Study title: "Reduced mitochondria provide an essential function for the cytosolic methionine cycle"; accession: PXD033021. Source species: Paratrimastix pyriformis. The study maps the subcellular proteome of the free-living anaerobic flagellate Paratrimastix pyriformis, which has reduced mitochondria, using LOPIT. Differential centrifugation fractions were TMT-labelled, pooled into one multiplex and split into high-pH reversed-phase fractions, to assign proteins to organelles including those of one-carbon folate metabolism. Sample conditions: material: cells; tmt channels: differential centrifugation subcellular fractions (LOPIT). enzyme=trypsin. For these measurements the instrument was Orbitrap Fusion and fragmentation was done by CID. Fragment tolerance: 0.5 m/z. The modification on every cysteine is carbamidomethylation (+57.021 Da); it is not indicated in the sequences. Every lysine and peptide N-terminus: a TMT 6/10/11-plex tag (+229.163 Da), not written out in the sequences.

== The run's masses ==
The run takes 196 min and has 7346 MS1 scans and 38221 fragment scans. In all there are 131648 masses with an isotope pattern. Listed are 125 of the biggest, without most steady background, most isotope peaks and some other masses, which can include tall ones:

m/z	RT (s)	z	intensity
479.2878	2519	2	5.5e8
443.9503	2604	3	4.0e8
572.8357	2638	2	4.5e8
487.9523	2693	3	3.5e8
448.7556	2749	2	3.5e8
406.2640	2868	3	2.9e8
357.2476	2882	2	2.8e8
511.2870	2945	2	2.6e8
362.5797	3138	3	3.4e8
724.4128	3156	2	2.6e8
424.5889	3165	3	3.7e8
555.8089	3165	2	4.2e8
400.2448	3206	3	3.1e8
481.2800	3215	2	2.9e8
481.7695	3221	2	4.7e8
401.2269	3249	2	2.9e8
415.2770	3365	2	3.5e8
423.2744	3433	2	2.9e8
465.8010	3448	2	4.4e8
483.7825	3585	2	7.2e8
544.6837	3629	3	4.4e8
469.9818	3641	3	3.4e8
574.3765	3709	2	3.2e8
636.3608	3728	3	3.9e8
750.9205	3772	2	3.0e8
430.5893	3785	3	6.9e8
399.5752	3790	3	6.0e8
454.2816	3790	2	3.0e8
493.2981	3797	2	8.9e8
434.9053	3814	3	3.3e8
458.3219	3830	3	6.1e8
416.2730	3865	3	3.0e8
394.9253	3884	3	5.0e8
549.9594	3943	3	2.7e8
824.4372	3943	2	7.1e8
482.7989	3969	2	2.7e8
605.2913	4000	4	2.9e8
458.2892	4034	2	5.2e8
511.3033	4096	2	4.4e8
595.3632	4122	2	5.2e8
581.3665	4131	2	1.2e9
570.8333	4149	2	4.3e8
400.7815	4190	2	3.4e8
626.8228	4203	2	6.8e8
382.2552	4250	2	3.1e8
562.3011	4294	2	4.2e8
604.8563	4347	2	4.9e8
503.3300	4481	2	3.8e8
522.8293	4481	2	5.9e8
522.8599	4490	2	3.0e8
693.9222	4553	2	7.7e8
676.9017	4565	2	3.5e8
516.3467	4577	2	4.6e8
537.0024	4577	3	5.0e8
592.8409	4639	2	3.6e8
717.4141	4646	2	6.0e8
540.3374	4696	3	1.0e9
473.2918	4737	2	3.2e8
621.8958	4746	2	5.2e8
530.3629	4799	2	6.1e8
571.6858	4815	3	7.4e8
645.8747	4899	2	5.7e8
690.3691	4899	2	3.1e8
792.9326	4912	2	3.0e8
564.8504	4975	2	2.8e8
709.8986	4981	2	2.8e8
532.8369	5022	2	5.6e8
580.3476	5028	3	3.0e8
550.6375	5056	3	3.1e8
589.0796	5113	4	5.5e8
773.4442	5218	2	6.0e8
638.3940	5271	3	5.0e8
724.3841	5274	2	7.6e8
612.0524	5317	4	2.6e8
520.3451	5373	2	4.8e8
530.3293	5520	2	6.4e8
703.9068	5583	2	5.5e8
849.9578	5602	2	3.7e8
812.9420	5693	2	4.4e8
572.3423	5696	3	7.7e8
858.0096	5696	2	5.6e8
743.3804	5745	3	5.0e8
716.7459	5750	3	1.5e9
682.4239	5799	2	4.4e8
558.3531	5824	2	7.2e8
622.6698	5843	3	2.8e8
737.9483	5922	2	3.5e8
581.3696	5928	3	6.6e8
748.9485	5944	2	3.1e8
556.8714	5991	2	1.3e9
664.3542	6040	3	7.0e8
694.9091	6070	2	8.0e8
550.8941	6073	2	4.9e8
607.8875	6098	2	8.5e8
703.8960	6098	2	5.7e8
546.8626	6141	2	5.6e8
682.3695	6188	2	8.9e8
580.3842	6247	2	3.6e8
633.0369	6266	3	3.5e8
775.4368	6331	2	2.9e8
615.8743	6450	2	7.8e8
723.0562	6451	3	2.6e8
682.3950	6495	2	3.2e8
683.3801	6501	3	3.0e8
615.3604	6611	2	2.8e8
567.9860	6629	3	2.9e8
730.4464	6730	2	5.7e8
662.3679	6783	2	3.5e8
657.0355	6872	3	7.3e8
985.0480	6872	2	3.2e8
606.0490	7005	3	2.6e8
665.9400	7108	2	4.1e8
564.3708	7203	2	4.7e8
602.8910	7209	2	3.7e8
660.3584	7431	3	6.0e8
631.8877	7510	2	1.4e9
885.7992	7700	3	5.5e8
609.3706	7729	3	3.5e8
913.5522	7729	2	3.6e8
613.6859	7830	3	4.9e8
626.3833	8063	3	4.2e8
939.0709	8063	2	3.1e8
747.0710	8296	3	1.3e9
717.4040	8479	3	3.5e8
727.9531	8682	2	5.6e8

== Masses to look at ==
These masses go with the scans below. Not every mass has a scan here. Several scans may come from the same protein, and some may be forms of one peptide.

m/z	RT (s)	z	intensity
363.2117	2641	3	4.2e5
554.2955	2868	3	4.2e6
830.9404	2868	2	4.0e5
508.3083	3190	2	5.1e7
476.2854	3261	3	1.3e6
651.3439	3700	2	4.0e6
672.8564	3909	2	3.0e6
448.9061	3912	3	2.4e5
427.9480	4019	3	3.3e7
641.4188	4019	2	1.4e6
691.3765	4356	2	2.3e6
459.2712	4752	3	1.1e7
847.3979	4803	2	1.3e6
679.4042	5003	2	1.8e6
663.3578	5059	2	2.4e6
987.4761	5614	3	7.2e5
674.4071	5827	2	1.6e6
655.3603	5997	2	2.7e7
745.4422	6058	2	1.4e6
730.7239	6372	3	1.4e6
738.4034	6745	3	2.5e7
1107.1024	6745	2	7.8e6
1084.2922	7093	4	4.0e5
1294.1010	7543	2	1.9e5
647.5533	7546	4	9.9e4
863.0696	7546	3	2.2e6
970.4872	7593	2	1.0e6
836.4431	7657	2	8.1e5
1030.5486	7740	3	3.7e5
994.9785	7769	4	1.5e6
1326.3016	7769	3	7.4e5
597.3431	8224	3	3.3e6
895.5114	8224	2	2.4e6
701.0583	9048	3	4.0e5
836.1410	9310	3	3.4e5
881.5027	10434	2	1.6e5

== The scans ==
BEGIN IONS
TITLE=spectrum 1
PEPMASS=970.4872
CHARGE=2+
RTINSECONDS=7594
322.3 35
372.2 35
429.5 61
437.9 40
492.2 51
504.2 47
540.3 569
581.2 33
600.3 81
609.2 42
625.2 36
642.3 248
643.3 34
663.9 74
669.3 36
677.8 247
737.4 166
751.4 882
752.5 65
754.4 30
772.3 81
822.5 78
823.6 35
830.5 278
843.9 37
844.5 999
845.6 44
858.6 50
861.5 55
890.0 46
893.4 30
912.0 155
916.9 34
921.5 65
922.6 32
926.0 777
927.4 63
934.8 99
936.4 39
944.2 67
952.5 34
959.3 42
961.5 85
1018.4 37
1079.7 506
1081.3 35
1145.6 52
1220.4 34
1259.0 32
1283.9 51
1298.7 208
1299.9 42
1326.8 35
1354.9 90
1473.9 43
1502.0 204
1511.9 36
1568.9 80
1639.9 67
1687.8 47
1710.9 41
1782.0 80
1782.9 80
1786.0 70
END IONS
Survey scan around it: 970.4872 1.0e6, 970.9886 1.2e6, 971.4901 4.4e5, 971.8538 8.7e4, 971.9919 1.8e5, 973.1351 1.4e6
Peak annotations: 861.5 [y7]; 1298.7 [y12]; 1511.9 [y14]; 1568.9 [y15]; 1639.9 [y16]; 429.5 [b3]; 1079.7 [b10]; 540.3 [b10^2]; 1283.9 [b12]; 1354.9 [b13]; 1502.0 [b14]; 751.4 [b14^2]; 926.0 [b16^2]; 1326.8 [a13]; 1473.9 [a14]; 844.5 [b15^2 or y7-NH3]; 961.5 [precursor-H2O^2]; 1299.9 [y12+i]
Ranked matches:
* AAGGRPPGADGFAFWYA 99%

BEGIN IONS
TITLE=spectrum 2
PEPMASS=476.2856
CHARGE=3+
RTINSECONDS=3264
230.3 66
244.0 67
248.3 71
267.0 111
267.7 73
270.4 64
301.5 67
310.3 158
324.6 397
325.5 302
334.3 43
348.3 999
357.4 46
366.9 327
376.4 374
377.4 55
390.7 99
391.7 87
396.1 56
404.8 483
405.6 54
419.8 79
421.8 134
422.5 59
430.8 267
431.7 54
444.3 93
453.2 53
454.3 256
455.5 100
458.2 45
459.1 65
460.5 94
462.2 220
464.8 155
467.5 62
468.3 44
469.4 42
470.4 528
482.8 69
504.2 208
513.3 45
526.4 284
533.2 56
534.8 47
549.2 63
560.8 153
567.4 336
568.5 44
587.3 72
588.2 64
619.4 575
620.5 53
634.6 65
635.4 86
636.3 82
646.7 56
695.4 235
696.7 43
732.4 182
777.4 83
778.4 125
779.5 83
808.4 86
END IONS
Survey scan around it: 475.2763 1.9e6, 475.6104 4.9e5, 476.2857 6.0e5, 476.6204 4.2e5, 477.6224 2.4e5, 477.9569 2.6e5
Peak annotations: 376.4 [y1]; 504.2 [y2]; 619.4 [y3]; 310.3 [y3^2]; 732.4 [y4]; 366.9 [y4^2]; 430.8 [y5^2]; 454.3 [b2]; 567.4 [b3]; 695.4 [b4]; 348.3 [b4^2]; 808.4 [b5]; 404.8 [b5^2]; 462.2 [b6^2]; 526.4 [b7^2]; 470.4 [precursor-H2O^3]; 377.4 [y1+i]; 455.5 [b2+i]; 568.5 [b3+i]; 620.5 [y3+i]
Ranked matches:
* HSIQLN[Deamidated]QK 95%
* HSIQLNQ[Deamidated]K 5%
These differ only in where the modification sits.

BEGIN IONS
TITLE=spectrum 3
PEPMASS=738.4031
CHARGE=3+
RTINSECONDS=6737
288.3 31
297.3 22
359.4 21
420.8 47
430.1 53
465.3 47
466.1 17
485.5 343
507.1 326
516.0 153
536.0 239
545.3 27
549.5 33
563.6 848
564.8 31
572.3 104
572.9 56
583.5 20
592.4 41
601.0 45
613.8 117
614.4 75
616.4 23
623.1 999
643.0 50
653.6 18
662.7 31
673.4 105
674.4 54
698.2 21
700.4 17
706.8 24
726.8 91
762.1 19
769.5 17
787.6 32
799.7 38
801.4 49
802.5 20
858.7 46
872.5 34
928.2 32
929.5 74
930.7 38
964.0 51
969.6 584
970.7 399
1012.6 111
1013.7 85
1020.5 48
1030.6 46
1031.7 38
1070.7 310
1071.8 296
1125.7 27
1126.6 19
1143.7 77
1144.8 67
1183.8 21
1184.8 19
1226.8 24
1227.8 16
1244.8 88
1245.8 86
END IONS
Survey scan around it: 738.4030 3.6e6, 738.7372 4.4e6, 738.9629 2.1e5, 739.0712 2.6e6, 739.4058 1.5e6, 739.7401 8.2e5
Peak annotations: 288.3 [y2]; 359.4 [y3]; 616.4 [y6]; 673.4 [y7]; 801.4 [y8]; 872.5 [y9]; 969.6 [y10]; 485.5 [y10^2]; 1070.7 [y11]; 536.0 [y11^2]; 1183.8 [y12]; 592.4 [y12^2]; 643.0 [y13^2]; 700.4 [b4]; 787.6 [b5]; 858.7 [b6]; 929.5 [b7]; 1030.6 [b8]; 516.0 [b8^2]; 1143.7 [b9]; 572.3 [b9^2]; 1244.8 [b10]; 623.1 [b10^2]; 799.7 [b14^2]; 928.2 [b17^2]; 1012.6 [b8-H2O]; 1125.7 [b9-H2O]; 1226.8 [b10-H2O]; 613.8 [b10-H2O^2]; 674.4 [y7+i]; 802.5 [y8+i]; 970.7 [y10+i]; 1013.7 [b8-H2O+i]; 1031.7 [b8+i]; 1126.6 [b9-H2O+i]; 1144.8 [b9+i]; 1184.8 [y12+i]; 1227.8 [b10-H2O+i]; 1245.8 [b10+i]
Ranked matches:
* IIDESAATITPAQGADAALR 99%

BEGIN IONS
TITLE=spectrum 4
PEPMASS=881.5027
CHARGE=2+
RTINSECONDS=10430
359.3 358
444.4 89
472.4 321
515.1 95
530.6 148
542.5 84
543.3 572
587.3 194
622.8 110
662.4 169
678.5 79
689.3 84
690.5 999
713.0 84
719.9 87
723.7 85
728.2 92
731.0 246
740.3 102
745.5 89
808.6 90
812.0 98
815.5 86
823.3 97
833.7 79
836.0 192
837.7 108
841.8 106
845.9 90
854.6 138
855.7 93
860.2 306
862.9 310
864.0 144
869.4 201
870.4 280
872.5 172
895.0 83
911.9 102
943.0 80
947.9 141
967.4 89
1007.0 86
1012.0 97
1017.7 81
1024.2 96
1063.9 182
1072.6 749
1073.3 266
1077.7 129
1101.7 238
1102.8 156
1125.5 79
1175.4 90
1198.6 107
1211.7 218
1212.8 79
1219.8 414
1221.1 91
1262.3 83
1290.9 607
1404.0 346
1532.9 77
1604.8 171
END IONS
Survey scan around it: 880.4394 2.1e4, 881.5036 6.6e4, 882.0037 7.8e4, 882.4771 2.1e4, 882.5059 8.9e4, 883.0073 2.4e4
Peak annotations: 815.5 [y7]; 1072.6 [y9]; 1219.8 [y10]; 1290.9 [y11]; 1404.0 [y12]; 359.3 [b1]; 472.4 [b2]; 543.3 [b3]; 690.5 [b4]; 444.4 [a2]; 662.4 [a4]; 872.5 [precursor-H2O^2]
Ranked matches:
* EIAFPCILAIVMR 70%

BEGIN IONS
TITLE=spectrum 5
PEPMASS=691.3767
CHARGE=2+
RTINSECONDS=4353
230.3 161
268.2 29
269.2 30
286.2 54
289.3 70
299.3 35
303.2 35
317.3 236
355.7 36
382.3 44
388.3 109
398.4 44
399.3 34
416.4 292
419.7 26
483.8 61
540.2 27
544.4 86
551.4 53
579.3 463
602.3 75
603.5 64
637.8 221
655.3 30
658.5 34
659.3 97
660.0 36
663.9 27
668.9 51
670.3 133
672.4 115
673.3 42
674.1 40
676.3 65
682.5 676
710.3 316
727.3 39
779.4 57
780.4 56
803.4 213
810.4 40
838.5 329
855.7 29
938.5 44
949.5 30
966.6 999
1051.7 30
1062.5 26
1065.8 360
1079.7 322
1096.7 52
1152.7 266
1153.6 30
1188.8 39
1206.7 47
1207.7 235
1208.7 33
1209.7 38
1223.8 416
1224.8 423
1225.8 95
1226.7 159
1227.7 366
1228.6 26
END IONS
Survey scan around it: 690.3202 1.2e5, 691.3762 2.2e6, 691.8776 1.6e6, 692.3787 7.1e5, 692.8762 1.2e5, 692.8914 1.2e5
Peak annotations: 303.2 [y2]; 544.4 [y4]; 672.4 [y5]; 803.4 [y6]; 966.6 [y7]; 1065.8 [y8]; 317.3 [b1]; 579.3 [b3]; 710.3 [b4]; 838.5 [b5]; 1079.7 [b7]; 1207.7 [b8]; 286.2 [y2-NH3]; 655.3 [y5-NH3]; 1062.5 [b7-NH3]; 289.3 [a1]; 388.3 [a2]; 551.4 [a3]; 938.5 [a6]; 1051.7 [a7]; 416.4 [y3 or b2]; 682.5 [precursor-H2O^2]; 673.3 [y5+i]; 1208.7 [b8+i]
Ranked matches:
* SVYMQQLQR 99%

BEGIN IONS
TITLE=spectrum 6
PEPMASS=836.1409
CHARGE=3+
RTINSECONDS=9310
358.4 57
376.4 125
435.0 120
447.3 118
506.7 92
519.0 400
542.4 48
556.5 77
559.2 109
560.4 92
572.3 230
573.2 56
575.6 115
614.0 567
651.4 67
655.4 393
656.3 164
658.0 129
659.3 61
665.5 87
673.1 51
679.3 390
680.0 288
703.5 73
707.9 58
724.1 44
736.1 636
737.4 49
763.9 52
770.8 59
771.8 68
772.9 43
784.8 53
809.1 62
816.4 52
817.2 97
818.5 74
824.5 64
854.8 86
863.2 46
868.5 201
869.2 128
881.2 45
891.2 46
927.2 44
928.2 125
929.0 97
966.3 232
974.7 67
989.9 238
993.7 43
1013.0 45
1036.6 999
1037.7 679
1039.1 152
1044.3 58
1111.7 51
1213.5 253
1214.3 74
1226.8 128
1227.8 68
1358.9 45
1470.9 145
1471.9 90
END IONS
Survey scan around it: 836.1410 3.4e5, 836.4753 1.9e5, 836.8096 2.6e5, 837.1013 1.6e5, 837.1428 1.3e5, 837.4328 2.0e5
Peak annotations: 559.2 [y4]; 868.5 [y7]; 435.0 [y7^2]; 1036.6 [y9]; 519.0 [y9^2]; 575.6 [y10^2]; 655.4 [b4]; 1111.7 [b8]; 1226.8 [b9]; 614.0 [b9^2]; 679.3 [b10^2]; 1470.9 [b11]; 736.1 [b11^2]; 974.7 [b16^2]; 542.4 [y4-NH3]; 656.3 [b4+i]; 1037.7 [y9+i]; 1227.8 [b9+i]; 1471.9 [b11+i]
Ranked matches:
* ALLQPPYVDMLPAPLVQQQR 99%

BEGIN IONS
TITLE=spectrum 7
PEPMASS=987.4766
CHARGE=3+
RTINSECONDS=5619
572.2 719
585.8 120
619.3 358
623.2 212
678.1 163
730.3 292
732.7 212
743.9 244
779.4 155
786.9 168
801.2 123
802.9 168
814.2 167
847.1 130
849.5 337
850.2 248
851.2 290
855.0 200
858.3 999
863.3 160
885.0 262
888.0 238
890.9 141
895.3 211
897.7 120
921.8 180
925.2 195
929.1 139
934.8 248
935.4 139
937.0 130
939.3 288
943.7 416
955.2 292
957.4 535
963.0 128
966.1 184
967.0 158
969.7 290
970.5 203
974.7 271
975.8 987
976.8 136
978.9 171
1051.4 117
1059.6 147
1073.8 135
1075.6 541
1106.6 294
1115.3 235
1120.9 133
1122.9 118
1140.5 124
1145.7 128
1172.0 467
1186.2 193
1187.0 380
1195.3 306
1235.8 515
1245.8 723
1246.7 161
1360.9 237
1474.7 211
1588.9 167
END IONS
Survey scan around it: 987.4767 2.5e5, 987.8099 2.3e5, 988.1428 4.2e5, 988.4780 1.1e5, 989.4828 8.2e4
Peak annotations: 619.3 [y6]; 974.7 [y9]; 1075.6 [y10]; 1245.8 [y12]; 623.2 [y12^2]; 1474.7 [y14]; 1588.9 [y15]; 863.3 [y16^2]; 1059.6 [y19^2]; 1195.3 [y22^2]; 572.2 [b3]; 730.3 [b5]; 957.4 [b7]; 1235.8 [b9]; 743.9 [b11^2]; 801.2 [b12^2]; 858.3 [b13^2]; 943.7 [b15^2]; 1115.3 [b18^2]; 1172.0 [b19^2]; 849.5 [b13-H2O^2]; 1246.7 [y12+i]
Ranked matches:
* LNDGTINYDHNNDGLTNQLGGCVAR 99%

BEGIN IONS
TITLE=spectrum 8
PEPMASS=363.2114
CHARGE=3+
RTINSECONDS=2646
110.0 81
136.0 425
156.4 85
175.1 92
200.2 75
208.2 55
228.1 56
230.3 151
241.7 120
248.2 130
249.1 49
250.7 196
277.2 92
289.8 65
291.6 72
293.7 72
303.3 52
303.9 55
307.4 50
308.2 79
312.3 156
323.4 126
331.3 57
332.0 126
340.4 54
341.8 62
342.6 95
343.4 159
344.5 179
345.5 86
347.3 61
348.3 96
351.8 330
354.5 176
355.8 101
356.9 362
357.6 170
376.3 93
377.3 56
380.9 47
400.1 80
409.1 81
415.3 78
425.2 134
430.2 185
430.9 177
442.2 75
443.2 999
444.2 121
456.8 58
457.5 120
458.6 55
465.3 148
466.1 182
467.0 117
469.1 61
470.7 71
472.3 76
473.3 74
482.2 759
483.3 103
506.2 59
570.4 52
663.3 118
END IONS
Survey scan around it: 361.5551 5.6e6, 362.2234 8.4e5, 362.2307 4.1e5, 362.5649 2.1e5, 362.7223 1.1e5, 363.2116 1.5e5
Peak annotations: 175.1 [y1]; 312.3 [y2]; 425.2 [y3]; 482.2 [y4]; 241.7 [y4^2]; 443.2 [b2]; 663.3 [b4]; 457.5 [b6^2]; 415.3 [a2]; 323.4 [y5^2 or b4-H2O^2]; 110.0 [imm. H]; 136.0 [imm. Y]; 444.2 [b2+i]; 483.3 [y4+i]
Ranked matches:
* NVYGLHR 99%

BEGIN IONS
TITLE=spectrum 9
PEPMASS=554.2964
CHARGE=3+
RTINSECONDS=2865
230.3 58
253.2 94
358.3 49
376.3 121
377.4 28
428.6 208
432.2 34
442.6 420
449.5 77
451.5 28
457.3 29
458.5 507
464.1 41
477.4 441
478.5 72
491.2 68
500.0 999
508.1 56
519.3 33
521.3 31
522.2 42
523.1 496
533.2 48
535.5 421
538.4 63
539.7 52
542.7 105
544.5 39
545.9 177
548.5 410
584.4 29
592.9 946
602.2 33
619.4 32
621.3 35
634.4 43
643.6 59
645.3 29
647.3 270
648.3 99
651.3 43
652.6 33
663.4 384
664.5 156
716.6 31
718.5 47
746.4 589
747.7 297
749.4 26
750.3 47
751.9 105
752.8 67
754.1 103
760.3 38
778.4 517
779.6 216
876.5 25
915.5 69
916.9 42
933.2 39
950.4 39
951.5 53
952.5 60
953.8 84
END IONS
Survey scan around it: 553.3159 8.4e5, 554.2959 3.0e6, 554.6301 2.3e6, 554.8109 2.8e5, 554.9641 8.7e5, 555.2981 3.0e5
Peak annotations: 376.3 [y1]; 477.4 [y2]; 663.4 [y4]; 778.4 [y5]; 915.5 [y6]; 458.5 [y6^2]; 432.2 [b2]; 519.3 [b3]; 647.3 [b4]; 746.4 [b5]; 442.6 [b6^2]; 500.0 [b7^2]; 535.5 [b8^2]; 592.9 [b9^2]; 358.3 [y1-H2O]; 548.5 [precursor-H2O^3]; 377.4 [y1+i]; 478.5 [y2+i]; 648.3 [b4+i]; 664.5 [y4+i]; 779.6 [y5+i]
Ranked matches:
* AMSQVHDADTK 99%

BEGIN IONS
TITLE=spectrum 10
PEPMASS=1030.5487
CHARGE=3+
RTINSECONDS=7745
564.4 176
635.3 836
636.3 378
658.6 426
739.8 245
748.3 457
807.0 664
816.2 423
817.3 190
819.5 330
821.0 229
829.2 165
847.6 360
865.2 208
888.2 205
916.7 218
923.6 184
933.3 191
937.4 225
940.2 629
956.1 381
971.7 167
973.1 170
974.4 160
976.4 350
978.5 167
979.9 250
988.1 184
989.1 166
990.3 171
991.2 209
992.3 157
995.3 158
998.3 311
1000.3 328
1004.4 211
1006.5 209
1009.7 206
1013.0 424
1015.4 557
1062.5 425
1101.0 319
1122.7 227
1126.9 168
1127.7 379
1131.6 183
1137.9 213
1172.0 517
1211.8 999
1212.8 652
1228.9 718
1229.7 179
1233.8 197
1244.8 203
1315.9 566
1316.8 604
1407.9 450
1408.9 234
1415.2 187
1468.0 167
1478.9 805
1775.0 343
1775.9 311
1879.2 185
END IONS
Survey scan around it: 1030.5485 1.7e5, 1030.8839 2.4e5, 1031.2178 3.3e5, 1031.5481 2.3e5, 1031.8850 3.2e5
Peak annotations: 635.3 [y5]; 748.3 [y6]; 819.5 [y7]; 1062.5 [y10]; 1315.9 [y13]; 658.6 [y13^2]; 1879.2 [y19]; 940.2 [y19^2]; 847.6 [b6]; 1015.4 [b8]; 1211.8 [b10]; 1407.9 [b12]; 1478.9 [b13]; 1775.0 [b16]; 888.2 [b16^2]; 1101.0 [b21^2]; 1172.0 [b23^2]; 974.4 [y9-NH3]; 956.1 [b18-H2O^2]; 636.3 [y5+i]; 1212.8 [b10+i]; 1408.9 [b12+i]; 1775.9 [b16+i]
Ranked matches:
* AGEMTQPAPVPVAPAQPGVATAALPSFER 90%

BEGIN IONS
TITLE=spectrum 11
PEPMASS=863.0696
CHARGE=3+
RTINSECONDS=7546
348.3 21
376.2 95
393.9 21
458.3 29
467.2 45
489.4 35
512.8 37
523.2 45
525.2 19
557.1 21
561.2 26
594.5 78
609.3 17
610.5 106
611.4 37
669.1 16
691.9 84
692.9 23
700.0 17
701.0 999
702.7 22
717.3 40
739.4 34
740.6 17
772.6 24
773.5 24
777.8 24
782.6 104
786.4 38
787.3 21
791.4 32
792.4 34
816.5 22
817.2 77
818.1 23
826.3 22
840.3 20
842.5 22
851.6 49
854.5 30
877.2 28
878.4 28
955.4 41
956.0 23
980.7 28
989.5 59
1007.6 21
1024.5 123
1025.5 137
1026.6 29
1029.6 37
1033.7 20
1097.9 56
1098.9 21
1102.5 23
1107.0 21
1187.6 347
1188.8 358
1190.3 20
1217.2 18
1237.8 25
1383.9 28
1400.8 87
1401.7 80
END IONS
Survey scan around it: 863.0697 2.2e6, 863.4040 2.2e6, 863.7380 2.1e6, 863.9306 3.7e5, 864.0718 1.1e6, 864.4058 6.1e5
Peak annotations: 376.2 [y1]; 523.2 [y2]; 610.5 [y3]; 739.4 [y4]; 955.4 [y6]; 1102.5 [y7]; 1400.8 [y10]; 701.0 [y10^2]; 782.6 [y11^2]; 458.3 [b2]; 717.3 [b4]; 1024.5 [b6]; 1187.6 [b7]; 989.5 [b14^2]; 691.9 [y10-H2O^2]; 611.4 [y3+i]; 740.6 [y4+i]; 1401.7 [y10+i]
Ranked matches:
* IDVCCFYPSNM[Oxidation]DTESFK 99%

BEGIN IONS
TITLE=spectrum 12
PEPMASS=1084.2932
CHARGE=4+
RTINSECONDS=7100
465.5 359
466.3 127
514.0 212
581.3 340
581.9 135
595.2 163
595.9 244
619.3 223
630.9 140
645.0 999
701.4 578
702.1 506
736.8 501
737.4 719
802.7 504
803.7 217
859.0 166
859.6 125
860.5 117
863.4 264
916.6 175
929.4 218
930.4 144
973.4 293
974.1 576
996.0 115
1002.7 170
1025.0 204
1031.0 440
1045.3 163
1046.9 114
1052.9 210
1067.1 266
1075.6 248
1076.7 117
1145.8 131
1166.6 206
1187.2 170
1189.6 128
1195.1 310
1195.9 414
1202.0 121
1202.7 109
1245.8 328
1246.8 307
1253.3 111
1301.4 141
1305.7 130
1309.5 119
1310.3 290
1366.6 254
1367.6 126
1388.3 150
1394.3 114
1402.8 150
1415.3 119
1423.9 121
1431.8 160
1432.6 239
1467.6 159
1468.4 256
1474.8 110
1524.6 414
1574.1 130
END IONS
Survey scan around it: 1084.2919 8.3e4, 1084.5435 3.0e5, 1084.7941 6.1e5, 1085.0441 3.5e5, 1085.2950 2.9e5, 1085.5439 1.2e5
Compared with scan 7, the neutral mass is about 1373.74 Da heavier. Shared peaks include that scan's y6, y10, y12, y14, y16^2 and y22^2.
Peak annotations: 619.3 [y6]; 1075.6 [y10]; 1245.8 [y12]; 1474.8 [y14]; 863.4 [y16^2]; 1002.7 [y18^2]; 1195.1 [y22^2]; 1309.5 [y24^2]; 1366.6 [y25^2]; 1431.8 [y26^2]; 1467.6 [y27^2]; 929.4 [b4]; 465.5 [b4^2]; 514.0 [b5^2]; 1189.6 [b6]; 645.0 [b7^2]; 737.4 [b9^2]; 802.7 [b10^2]; 859.0 [b11^2]; 973.4 [b13^2]; 1574.1 [b24^2]; 595.2 [b6^2 or y11^2]; 701.4 [b2 or b8^2]; 1166.6 [y21^2 or b17^2]; 930.4 [b4+i]; 1076.7 [y10+i]; 1246.8 [y12+i]
Ranked matches:
* KNNNPYVLAMLNDGTINYDHNNDGLTNQLGGCVAR 99%

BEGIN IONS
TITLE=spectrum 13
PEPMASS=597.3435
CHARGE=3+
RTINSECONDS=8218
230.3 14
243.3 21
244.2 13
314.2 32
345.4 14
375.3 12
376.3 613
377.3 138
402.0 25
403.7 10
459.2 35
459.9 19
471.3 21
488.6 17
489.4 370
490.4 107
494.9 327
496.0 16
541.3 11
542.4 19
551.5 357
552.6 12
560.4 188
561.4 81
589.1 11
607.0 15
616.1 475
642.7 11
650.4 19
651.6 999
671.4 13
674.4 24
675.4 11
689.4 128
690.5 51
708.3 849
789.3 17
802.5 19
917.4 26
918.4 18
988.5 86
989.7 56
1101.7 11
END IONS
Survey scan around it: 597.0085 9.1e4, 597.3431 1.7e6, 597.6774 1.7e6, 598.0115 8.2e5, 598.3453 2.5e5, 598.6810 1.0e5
Peak annotations: 376.3 [y1]; 489.4 [y2]; 560.4 [y3]; 689.4 [y4]; 402.0 [y5^2]; 674.4 [b4]; 917.4 [b6]; 459.2 [b6^2]; 988.5 [b7]; 494.9 [b7^2]; 551.5 [b8^2]; 616.1 [b9^2]; 651.6 [b10^2]; 708.3 [b11^2]; 471.3 [y2-H2O]; 377.3 [y1+i]; 490.4 [y2+i]; 675.4 [b4+i]; 690.5 [y4+i]; 918.4 [b6+i]; 989.7 [b7+i]
Ranked matches:
* EAMLDQALEAIK 99%

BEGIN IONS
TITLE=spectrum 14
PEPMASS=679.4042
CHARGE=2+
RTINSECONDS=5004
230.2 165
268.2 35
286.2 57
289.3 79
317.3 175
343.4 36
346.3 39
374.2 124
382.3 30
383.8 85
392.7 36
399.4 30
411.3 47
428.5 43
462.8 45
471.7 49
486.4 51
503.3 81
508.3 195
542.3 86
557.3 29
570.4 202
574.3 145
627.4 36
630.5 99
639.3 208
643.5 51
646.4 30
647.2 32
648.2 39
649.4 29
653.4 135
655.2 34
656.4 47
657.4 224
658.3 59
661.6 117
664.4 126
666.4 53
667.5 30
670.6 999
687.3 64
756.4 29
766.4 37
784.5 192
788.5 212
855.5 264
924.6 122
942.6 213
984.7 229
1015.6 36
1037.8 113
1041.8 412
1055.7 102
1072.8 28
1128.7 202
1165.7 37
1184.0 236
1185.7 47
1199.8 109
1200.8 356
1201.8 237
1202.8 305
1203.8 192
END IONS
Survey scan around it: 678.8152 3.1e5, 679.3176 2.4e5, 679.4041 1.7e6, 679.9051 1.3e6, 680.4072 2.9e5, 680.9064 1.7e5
Peak annotations: 503.3 [y4]; 574.3 [y5]; 687.3 [y6]; 788.5 [y7]; 984.7 [y9]; 1041.8 [y10]; 317.3 [b1]; 374.2 [b2]; 570.4 [b4]; 784.5 [b6]; 855.5 [b7]; 942.6 [b8]; 1055.7 [b9]; 286.2 [y2-NH3]; 557.3 [y5-NH3]; 653.4 [b5-H2O]; 766.4 [b6-H2O]; 924.6 [b8-H2O]; 1165.7 [b10-H2O]; 289.3 [a1]; 346.3 [a2]; 542.3 [a4]; 643.5 [a5]; 670.6 [precursor-H2O^2]
Ranked matches:
* SGPVTLASLQR 99%

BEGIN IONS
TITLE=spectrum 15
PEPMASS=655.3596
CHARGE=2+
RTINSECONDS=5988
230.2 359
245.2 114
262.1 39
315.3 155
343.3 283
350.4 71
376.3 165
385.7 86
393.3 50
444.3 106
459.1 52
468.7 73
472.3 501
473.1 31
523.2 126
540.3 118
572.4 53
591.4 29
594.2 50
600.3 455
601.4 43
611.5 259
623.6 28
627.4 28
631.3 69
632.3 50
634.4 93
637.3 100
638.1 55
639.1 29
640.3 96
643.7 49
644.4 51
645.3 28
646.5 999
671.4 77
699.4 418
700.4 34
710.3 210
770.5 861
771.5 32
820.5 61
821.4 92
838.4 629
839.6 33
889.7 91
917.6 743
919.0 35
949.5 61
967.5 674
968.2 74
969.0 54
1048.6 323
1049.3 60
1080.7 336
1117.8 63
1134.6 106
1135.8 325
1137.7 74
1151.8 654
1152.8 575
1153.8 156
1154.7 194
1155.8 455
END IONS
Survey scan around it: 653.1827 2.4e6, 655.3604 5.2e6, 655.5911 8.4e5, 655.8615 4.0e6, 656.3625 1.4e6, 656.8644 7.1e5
Peak annotations: 262.1 [y2]; 393.3 [y3]; 540.3 [y4]; 611.5 [y5]; 710.3 [y6]; 838.4 [y7]; 967.5 [y8]; 343.3 [b1]; 472.3 [b2]; 600.3 [b3]; 699.4 [b4]; 770.5 [b5]; 917.6 [b6]; 1048.6 [b7]; 245.2 [y2-NH3]; 523.2 [y4-NH3]; 820.5 [y7-H2O]; 821.4 [y7-NH3]; 949.5 [y8-H2O]; 315.3 [a1]; 444.3 [a2]; 572.4 [a3]; 671.4 [a4]; 646.5 [precursor-H2O^2]; 473.1 [b2+i]; 601.4 [b3+i]; 700.4 [b4+i]; 771.5 [b5+i]; 839.6 [y7+i]
Ranked matches:
* LEQVAFMSR 99%

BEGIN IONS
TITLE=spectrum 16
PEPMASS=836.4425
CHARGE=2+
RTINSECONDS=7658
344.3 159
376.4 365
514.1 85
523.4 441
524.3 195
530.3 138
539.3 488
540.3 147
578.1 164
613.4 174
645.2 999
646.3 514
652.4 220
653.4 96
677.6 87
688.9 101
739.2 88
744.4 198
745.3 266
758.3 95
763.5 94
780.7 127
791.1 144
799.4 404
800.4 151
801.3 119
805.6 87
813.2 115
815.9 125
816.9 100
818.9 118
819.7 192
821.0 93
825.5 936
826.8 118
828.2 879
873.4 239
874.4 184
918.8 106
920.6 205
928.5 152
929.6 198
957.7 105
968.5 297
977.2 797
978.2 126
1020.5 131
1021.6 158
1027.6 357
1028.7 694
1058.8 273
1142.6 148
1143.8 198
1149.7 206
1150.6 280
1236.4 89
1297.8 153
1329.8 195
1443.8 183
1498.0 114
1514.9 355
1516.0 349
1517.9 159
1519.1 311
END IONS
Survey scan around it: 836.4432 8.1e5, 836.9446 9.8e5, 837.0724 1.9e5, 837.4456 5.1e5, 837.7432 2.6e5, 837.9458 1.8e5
Peak annotations: 376.4 [y1]; 523.4 [y2]; 652.4 [y3]; 799.4 [y4]; 928.5 [y5]; 1027.6 [y6]; 1142.6 [y7]; 344.3 [b1]; 530.3 [b2]; 645.2 [b3]; 744.4 [b4]; 873.4 [b5]; 1020.5 [b6]; 1149.7 [b7]; 524.3 [y2+i]; 646.3 [b3+i]; 653.4 [y3+i]; 800.4 [y4+i]
Ranked matches:
* NWDVEFEFK 99%

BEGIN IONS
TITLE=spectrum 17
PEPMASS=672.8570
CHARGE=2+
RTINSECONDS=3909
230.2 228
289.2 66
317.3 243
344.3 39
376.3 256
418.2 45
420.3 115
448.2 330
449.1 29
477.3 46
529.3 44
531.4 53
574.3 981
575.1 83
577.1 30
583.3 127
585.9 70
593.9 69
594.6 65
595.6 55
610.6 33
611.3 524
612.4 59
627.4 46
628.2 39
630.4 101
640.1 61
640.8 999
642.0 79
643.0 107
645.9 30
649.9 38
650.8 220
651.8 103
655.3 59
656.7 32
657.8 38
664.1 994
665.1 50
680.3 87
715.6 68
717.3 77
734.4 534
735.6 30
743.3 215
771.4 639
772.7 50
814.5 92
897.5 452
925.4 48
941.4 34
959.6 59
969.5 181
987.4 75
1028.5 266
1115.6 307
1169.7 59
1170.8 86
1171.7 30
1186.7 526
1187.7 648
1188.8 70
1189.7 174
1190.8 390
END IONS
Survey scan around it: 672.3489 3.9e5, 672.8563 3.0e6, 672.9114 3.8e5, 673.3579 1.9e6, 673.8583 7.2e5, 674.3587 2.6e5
Peak annotations: 376.3 [y1]; 477.3 [y2]; 574.3 [y3]; 734.4 [y4]; 897.5 [y5]; 1028.5 [y6]; 317.3 [b1]; 448.2 [b2]; 611.3 [b3]; 771.4 [b4]; 969.5 [b6]; 717.3 [y4-NH3]; 289.2 [a1]; 420.3 [a2]; 583.3 [a3]; 664.1 [precursor-H2O^2]; 449.1 [b2+i]; 575.1 [y3+i]; 612.4 [b3+i]
Ranked matches:
* SMYCPTK 99%

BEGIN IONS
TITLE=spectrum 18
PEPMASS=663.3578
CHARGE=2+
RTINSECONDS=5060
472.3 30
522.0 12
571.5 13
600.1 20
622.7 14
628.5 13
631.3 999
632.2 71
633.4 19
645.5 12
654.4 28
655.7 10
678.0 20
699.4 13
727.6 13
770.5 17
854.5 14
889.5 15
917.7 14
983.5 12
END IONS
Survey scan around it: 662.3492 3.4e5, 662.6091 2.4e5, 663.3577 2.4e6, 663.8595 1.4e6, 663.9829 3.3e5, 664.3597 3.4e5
Relative to scan 15, this peptide measures about 16.00 Da heavier. Shared peaks include scan 15's b2, b4 and b5.
Peak annotations: 472.3 [b2]; 699.4 [b4]; 770.5 [b5]; 654.4 [precursor-H2O^2]
Ranked matches:
* LEQVAFM[Oxidation]SR 90%

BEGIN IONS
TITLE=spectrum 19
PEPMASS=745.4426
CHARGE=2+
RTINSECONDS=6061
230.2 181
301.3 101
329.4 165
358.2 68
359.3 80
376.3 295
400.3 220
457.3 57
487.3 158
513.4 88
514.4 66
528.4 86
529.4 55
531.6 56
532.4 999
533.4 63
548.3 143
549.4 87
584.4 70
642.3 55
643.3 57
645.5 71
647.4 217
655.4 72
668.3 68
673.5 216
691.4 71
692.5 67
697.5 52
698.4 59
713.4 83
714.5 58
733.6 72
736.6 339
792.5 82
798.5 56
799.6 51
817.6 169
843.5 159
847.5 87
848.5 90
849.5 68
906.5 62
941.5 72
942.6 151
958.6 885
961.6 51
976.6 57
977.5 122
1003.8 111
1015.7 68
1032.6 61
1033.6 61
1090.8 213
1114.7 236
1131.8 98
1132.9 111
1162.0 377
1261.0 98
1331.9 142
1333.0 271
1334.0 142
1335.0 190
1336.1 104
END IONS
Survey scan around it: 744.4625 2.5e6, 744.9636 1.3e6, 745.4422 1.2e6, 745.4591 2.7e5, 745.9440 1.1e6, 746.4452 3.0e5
Peak annotations: 376.3 [y1]; 532.4 [y3]; 647.4 [y4]; 817.6 [y6]; 1003.8 [y7]; 1090.8 [y8]; 1162.0 [y9]; 329.4 [b1]; 400.3 [b2]; 487.3 [b3]; 673.5 [b4]; 843.5 [b6]; 958.6 [b7]; 1015.7 [b8]; 1114.7 [b9]; 359.3 [y1-NH3]; 655.4 [b4-H2O]; 301.3 [a1]; 645.5 [a4]; 736.6 [precursor-H2O^2]; 533.4 [y3+i]
Ranked matches:
* VASWAVDGVK 99%

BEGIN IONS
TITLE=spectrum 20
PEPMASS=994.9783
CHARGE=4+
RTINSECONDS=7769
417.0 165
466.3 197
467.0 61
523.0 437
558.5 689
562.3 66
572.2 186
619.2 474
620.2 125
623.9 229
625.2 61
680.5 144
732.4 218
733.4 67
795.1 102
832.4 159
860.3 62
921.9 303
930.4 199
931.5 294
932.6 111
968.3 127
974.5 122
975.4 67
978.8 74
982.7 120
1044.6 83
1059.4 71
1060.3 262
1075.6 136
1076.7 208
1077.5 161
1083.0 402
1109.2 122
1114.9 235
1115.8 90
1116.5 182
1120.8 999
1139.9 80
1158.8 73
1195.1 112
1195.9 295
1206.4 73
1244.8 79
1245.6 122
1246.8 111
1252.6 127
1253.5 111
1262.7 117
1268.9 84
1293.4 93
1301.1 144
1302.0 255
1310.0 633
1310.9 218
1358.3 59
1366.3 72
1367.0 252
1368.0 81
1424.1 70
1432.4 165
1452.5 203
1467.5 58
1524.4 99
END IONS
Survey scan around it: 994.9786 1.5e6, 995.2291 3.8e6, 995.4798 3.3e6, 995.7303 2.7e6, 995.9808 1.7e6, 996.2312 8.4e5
Relative to scan 12, this peptide measures about 357.26 Da lighter. Recurring here: that scan's y6, y10, y12, y24^2, y25^2 and y27^2. Moved by the same mass, divided by the ion's charge: that scan's b4 to 572.2 (b3 here), b6 to 832.4 (b5 here), b9^2 to 558.5 (b8^2 here).
Peak annotations: 562.3 [y5]; 619.2 [y6]; 732.4 [y7]; 860.3 [y8]; 974.5 [y9]; 1075.6 [y10]; 1245.6 [y12]; 1059.4 [y19^2]; 1310.0 [y24^2]; 1366.3 [y25^2]; 1467.5 [y27^2]; 572.2 [b3]; 832.4 [b5]; 931.5 [b6]; 1044.6 [b7]; 523.0 [b7^2]; 558.5 [b8^2]; 1367.0 [b22^2]; 1060.3 [b17-H2O^2]; 795.1 [y15^2 or b12^2]; 1195.1 [y22^2 or b19^2]; 1252.6 [y23^2 or b20^2]; 620.2 [y6+i]; 733.4 [y7+i]; 932.6 [b6+i]; 975.4 [y9+i]
Ranked matches:
* NNNPYVLAMLNDGTINYDHNNDGLTNQLGGCVAR 99%

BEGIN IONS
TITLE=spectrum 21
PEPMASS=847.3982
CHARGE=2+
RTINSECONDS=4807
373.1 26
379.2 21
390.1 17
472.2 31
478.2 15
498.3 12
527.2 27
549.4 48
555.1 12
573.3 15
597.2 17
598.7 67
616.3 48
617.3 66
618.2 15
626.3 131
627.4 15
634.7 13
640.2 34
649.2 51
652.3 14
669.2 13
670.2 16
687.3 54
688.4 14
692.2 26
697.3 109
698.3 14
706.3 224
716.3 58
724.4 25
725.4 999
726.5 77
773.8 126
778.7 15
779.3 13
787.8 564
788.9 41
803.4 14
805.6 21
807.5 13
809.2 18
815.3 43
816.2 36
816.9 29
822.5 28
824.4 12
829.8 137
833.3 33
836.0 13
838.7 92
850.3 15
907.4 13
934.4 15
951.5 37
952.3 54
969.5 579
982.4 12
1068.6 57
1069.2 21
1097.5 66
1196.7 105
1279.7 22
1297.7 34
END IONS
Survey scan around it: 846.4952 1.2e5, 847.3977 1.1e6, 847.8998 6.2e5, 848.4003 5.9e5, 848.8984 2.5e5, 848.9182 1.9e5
Peak annotations: 498.3 [y4]; 969.5 [y8]; 1068.6 [y9]; 527.2 [b2]; 626.3 [b3]; 725.4 [b4]; 822.5 [b5]; 1097.5 [b7]; 1196.7 [b8]; 1297.7 [b9]; 706.3 [b10^2]; 787.8 [b11^2]; 379.2 [y3-H2O]; 951.5 [y8-H2O]; 952.3 [y8-NH3]; 1279.7 [b9-H2O]; 697.3 [a4 or b10-H2O^2]; 838.7 [precursor-H2O^2]; 627.4 [b3+i]; 726.5 [b4+i]
Ranked matches:
* CHVVPCDVTNYT 99%

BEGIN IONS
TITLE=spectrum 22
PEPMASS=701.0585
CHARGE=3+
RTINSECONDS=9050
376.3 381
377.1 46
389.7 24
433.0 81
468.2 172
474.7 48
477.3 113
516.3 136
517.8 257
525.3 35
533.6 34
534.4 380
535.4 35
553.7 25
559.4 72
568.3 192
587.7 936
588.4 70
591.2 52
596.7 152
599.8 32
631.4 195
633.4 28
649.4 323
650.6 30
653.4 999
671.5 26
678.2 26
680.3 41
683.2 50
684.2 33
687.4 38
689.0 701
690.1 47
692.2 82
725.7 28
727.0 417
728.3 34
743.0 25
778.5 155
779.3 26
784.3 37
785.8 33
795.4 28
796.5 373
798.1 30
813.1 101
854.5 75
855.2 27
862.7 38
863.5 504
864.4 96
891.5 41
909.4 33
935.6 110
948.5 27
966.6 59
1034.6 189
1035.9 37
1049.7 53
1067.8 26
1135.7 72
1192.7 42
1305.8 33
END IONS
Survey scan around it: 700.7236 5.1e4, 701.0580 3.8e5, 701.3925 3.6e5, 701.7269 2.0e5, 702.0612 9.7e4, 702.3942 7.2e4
Peak annotations: 376.3 [y1]; 477.3 [y2]; 534.4 [y3]; 649.4 [y4]; 796.5 [y5]; 966.6 [y7]; 433.0 [b6^2]; 935.6 [b7]; 468.2 [b7^2]; 1034.6 [b8]; 517.8 [b8^2]; 1135.7 [b9]; 568.3 [b9^2]; 1192.7 [b10]; 596.7 [b10^2]; 1305.8 [b11]; 653.4 [b11^2]; 727.0 [b12^2]; 813.1 [b14^2]; 863.5 [b15^2]; 516.3 [y3-H2O]; 631.4 [y4-H2O]; 778.5 [y5-H2O]; 559.4 [b9-H2O^2]; 587.7 [b10-H2O^2]; 377.1 [y1+i]; 535.4 [y3+i]; 779.3 [y5-H2O+i]
Ranked matches:
* YTALDAAVTGLFDGTK 99%

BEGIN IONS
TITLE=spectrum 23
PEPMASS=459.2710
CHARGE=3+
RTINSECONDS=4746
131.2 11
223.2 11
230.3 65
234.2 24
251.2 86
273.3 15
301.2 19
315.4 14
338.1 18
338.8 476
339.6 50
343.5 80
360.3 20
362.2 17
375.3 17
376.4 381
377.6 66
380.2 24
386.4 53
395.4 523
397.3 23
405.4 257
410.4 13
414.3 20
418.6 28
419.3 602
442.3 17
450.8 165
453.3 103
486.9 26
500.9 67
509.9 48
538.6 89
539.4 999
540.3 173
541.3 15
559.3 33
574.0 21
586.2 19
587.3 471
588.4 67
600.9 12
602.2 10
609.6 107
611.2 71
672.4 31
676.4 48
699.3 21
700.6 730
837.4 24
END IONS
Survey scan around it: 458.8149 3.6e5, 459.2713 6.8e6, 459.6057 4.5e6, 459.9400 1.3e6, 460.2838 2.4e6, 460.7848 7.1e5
Peak annotations: 376.4 [y1]; 539.4 [y2]; 676.4 [y3]; 338.8 [y3^2]; 395.4 [y4^2]; 343.5 [b1]; 587.3 [b3]; 700.6 [b4]; 837.4 [b5]; 419.3 [b5^2]; 500.9 [b6^2]; 450.8 [y5-H2O^2]; 559.3 [a3]; 453.3 [precursor-H2O^3]; 540.3 [y2+i]; 588.4 [b3+i]
Ranked matches:
* LDELHYK 95%

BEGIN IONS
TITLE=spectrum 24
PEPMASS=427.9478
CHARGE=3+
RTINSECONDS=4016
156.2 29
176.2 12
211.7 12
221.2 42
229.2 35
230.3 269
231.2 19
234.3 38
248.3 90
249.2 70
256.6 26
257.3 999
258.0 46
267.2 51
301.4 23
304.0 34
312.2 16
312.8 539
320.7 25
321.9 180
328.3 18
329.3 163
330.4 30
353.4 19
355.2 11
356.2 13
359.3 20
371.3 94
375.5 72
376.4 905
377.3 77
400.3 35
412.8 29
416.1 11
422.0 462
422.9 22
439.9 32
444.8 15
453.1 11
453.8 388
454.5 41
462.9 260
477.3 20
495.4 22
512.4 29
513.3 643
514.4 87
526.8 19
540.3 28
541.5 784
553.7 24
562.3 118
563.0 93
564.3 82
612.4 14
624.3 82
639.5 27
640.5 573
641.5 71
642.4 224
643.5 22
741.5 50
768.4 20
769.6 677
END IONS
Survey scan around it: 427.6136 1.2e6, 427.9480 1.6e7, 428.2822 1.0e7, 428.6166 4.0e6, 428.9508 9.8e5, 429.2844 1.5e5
Peak annotations: 376.4 [y1]; 513.3 [y2]; 257.3 [y2^2]; 642.4 [y3]; 321.9 [y3^2]; 741.5 [y4]; 371.3 [y4^2]; 329.3 [b1]; 541.5 [b3]; 640.5 [b4]; 769.6 [b5]; 453.8 [b6^2]; 359.3 [y1-NH3]; 495.4 [y2-H2O]; 624.3 [y3-H2O]; 301.4 [a1]; 400.3 [a2]; 422.0 [precursor-H2O^3]; 377.3 [y1+i]; 514.4 [y2+i]; 641.5 [b4+i]; 643.5 [y3+i]
Ranked matches:
* VVLVEHK 99%

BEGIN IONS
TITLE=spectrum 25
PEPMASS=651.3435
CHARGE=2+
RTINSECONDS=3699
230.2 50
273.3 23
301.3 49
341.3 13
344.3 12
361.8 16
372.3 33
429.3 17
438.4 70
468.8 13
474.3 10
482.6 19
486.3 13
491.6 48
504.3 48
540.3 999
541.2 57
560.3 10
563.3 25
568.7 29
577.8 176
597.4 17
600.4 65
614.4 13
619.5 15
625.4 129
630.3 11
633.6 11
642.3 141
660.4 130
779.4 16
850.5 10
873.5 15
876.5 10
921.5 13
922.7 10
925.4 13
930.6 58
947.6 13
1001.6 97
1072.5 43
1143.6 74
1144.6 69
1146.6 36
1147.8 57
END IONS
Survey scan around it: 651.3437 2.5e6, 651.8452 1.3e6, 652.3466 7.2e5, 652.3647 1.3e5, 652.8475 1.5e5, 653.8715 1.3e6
Relative to scan 1, this peptide measures about 638.29 Da lighter. Recurring here: scan 1's b10^2. Moved by the same mass: scan 1's y12 to 660.4 (y7 here), y15 to 930.6 (y10 here), y16 to 1001.6 (y11 here).
Peak annotations: 563.3 [y6]; 660.4 [y7]; 930.6 [y10]; 1001.6 [y11]; 301.3 [b1]; 372.3 [b2]; 540.3 [b10^2]; 625.4 [b5-NH3]; 273.3 [a1]
Ranked matches:
* AAGGRPPGADGF 99%

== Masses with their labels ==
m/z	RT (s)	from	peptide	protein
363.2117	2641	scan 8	NVYGLHR	L-type lectin-like domain-containing protein (A0ABQ8URN2)
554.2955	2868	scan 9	AMSQVHDADTK	L-type lectin-like domain-containing protein (A0ABQ8URN2)
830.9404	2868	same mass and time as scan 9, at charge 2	AMSQVHDADTK	L-type lectin-like domain-containing protein (A0ABQ8URN2)
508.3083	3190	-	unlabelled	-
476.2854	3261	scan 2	HSIQLN[Deamidated]QK (site uncertain)	L-type lectin-like domain-containing protein (A0ABQ8URN2)
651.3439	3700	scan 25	AAGGRPPGADGF	L-type lectin-like domain-containing protein (A0ABQ8URN2)
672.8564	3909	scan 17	SMYCPTK	3-ketodihydrosphingosine reductase (A0ABQ8UCV7)
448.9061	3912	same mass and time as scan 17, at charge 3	SMYCPTK	3-ketodihydrosphingosine reductase (A0ABQ8UCV7)
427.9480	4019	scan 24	VVLVEHK	3-ketodihydrosphingosine reductase (A0ABQ8UCV7)
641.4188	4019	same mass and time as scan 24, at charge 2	VVLVEHK	3-ketodihydrosphingosine reductase (A0ABQ8UCV7)
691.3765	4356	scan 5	SVYMQQLQR	L-type lectin-like domain-containing protein (A0ABQ8URN2)
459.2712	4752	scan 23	LDELHYK	L-type lectin-like domain-containing protein (A0ABQ8URN2)
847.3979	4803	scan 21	CHVVPCDVTNYT	3-ketodihydrosphingosine reductase (A0ABQ8UCV7)
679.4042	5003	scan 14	SGPVTLASLQR	Uncharacterized protein (A0ABQ8UTS5)
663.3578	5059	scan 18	LEQVAFM[Oxidation]SR	L-type lectin-like domain-containing protein (A0ABQ8URN2)
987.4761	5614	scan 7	LNDGTINYDHNNDGLTNQLGGCVAR	L-type lectin-like domain-containing protein (A0ABQ8URN2)
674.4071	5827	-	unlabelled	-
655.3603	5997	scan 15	LEQVAFMSR	L-type lectin-like domain-containing protein (A0ABQ8URN2)
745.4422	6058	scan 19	VASWAVDGVK	Uncharacterized protein (A0ABQ8UTS5)
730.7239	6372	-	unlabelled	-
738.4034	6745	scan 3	IIDESAATITPAQGADAALR	3-ketodihydrosphingosine reductase (A0ABQ8UCV7)
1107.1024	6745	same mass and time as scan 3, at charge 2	IIDESAATITPAQGADAALR	3-ketodihydrosphingosine reductase (A0ABQ8UCV7)
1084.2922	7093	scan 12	KNNNPYVLAMLNDGTINYDHNNDGLTNQLGGCVAR	L-type lectin-like domain-containing protein (A0ABQ8URN2)
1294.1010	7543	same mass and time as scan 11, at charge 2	IDVCCFYPSNM[Oxidation]DTESFK	3-ketodihydrosphingosine reductase (A0ABQ8UCV7)
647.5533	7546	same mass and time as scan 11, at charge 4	IDVCCFYPSNM[Oxidation]DTESFK	3-ketodihydrosphingosine reductase (A0ABQ8UCV7)
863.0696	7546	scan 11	IDVCCFYPSNM[Oxidation]DTESFK	3-ketodihydrosphingosine reductase (A0ABQ8UCV7)
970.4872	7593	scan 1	AAGGRPPGADGFAFWYA	L-type lectin-like domain-containing protein (A0ABQ8URN2)
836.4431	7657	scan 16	NWDVEFEFK	L-type lectin-like domain-containing protein (A0ABQ8URN2)
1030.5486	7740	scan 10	AGEMTQPAPVPVAPAQPGVATAALPSFER	L-type lectin-like domain-containing protein (A0ABQ8URN2)
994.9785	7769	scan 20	NNNPYVLAMLNDGTINYDHNNDGLTNQLGGCVAR	L-type lectin-like domain-containing protein (A0ABQ8URN2)
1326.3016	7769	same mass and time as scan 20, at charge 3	NNNPYVLAMLNDGTINYDHNNDGLTNQLGGCVAR	L-type lectin-like domain-containing protein (A0ABQ8URN2)
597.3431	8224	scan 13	EAMLDQALEAIK	L-type lectin-like domain-containing protein (A0ABQ8URN2)
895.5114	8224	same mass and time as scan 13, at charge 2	EAMLDQALEAIK	L-type lectin-like domain-containing protein (A0ABQ8URN2)
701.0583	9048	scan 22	YTALDAAVTGLFDGTK	3-ketodihydrosphingosine reductase (A0ABQ8UCV7)
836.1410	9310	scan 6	ALLQPPYVDMLPAPLVQQQR	Uncharacterized protein (A0ABQ8UTS5)
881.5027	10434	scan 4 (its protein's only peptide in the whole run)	EIAFPCILAIVMR (uncertain)	SDR family oxidoreductase (A0ABQ8UHW3), if the peptide is right (rests on one peptide)

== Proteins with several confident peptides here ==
- Scans 1, 2, 5, 7, 8, 9, 10, 12, 13, 15, 16, 18, 20, 23 and 25: 14 peptides of L-type lectin-like domain-containing protein (PAPYR_3401, A0ABQ8URN2). These scans cover residues 89-114, 145-179, 261-289, 300-311, 336-344, 359-365, 381-400, 425-431 and 451-458 of its 502 residues.
- Scans 3, 11, 17, 21, 22 and 24: 6 peptides of 3-ketodihydrosphingosine reductase (PAPYR_7502, A0ABQ8UCV7). These scans cover residues 206-231, 314-320, 339-355, 367-386 and 441-447 of its 477 residues.
- Scans 6, 14 and 19: 3 peptides of Uncharacterized protein (PAPYR_2803, A0ABQ8UTS5). These scans cover residues 696-705, 1225-1235 and 1264-1283 of its 1970 residues.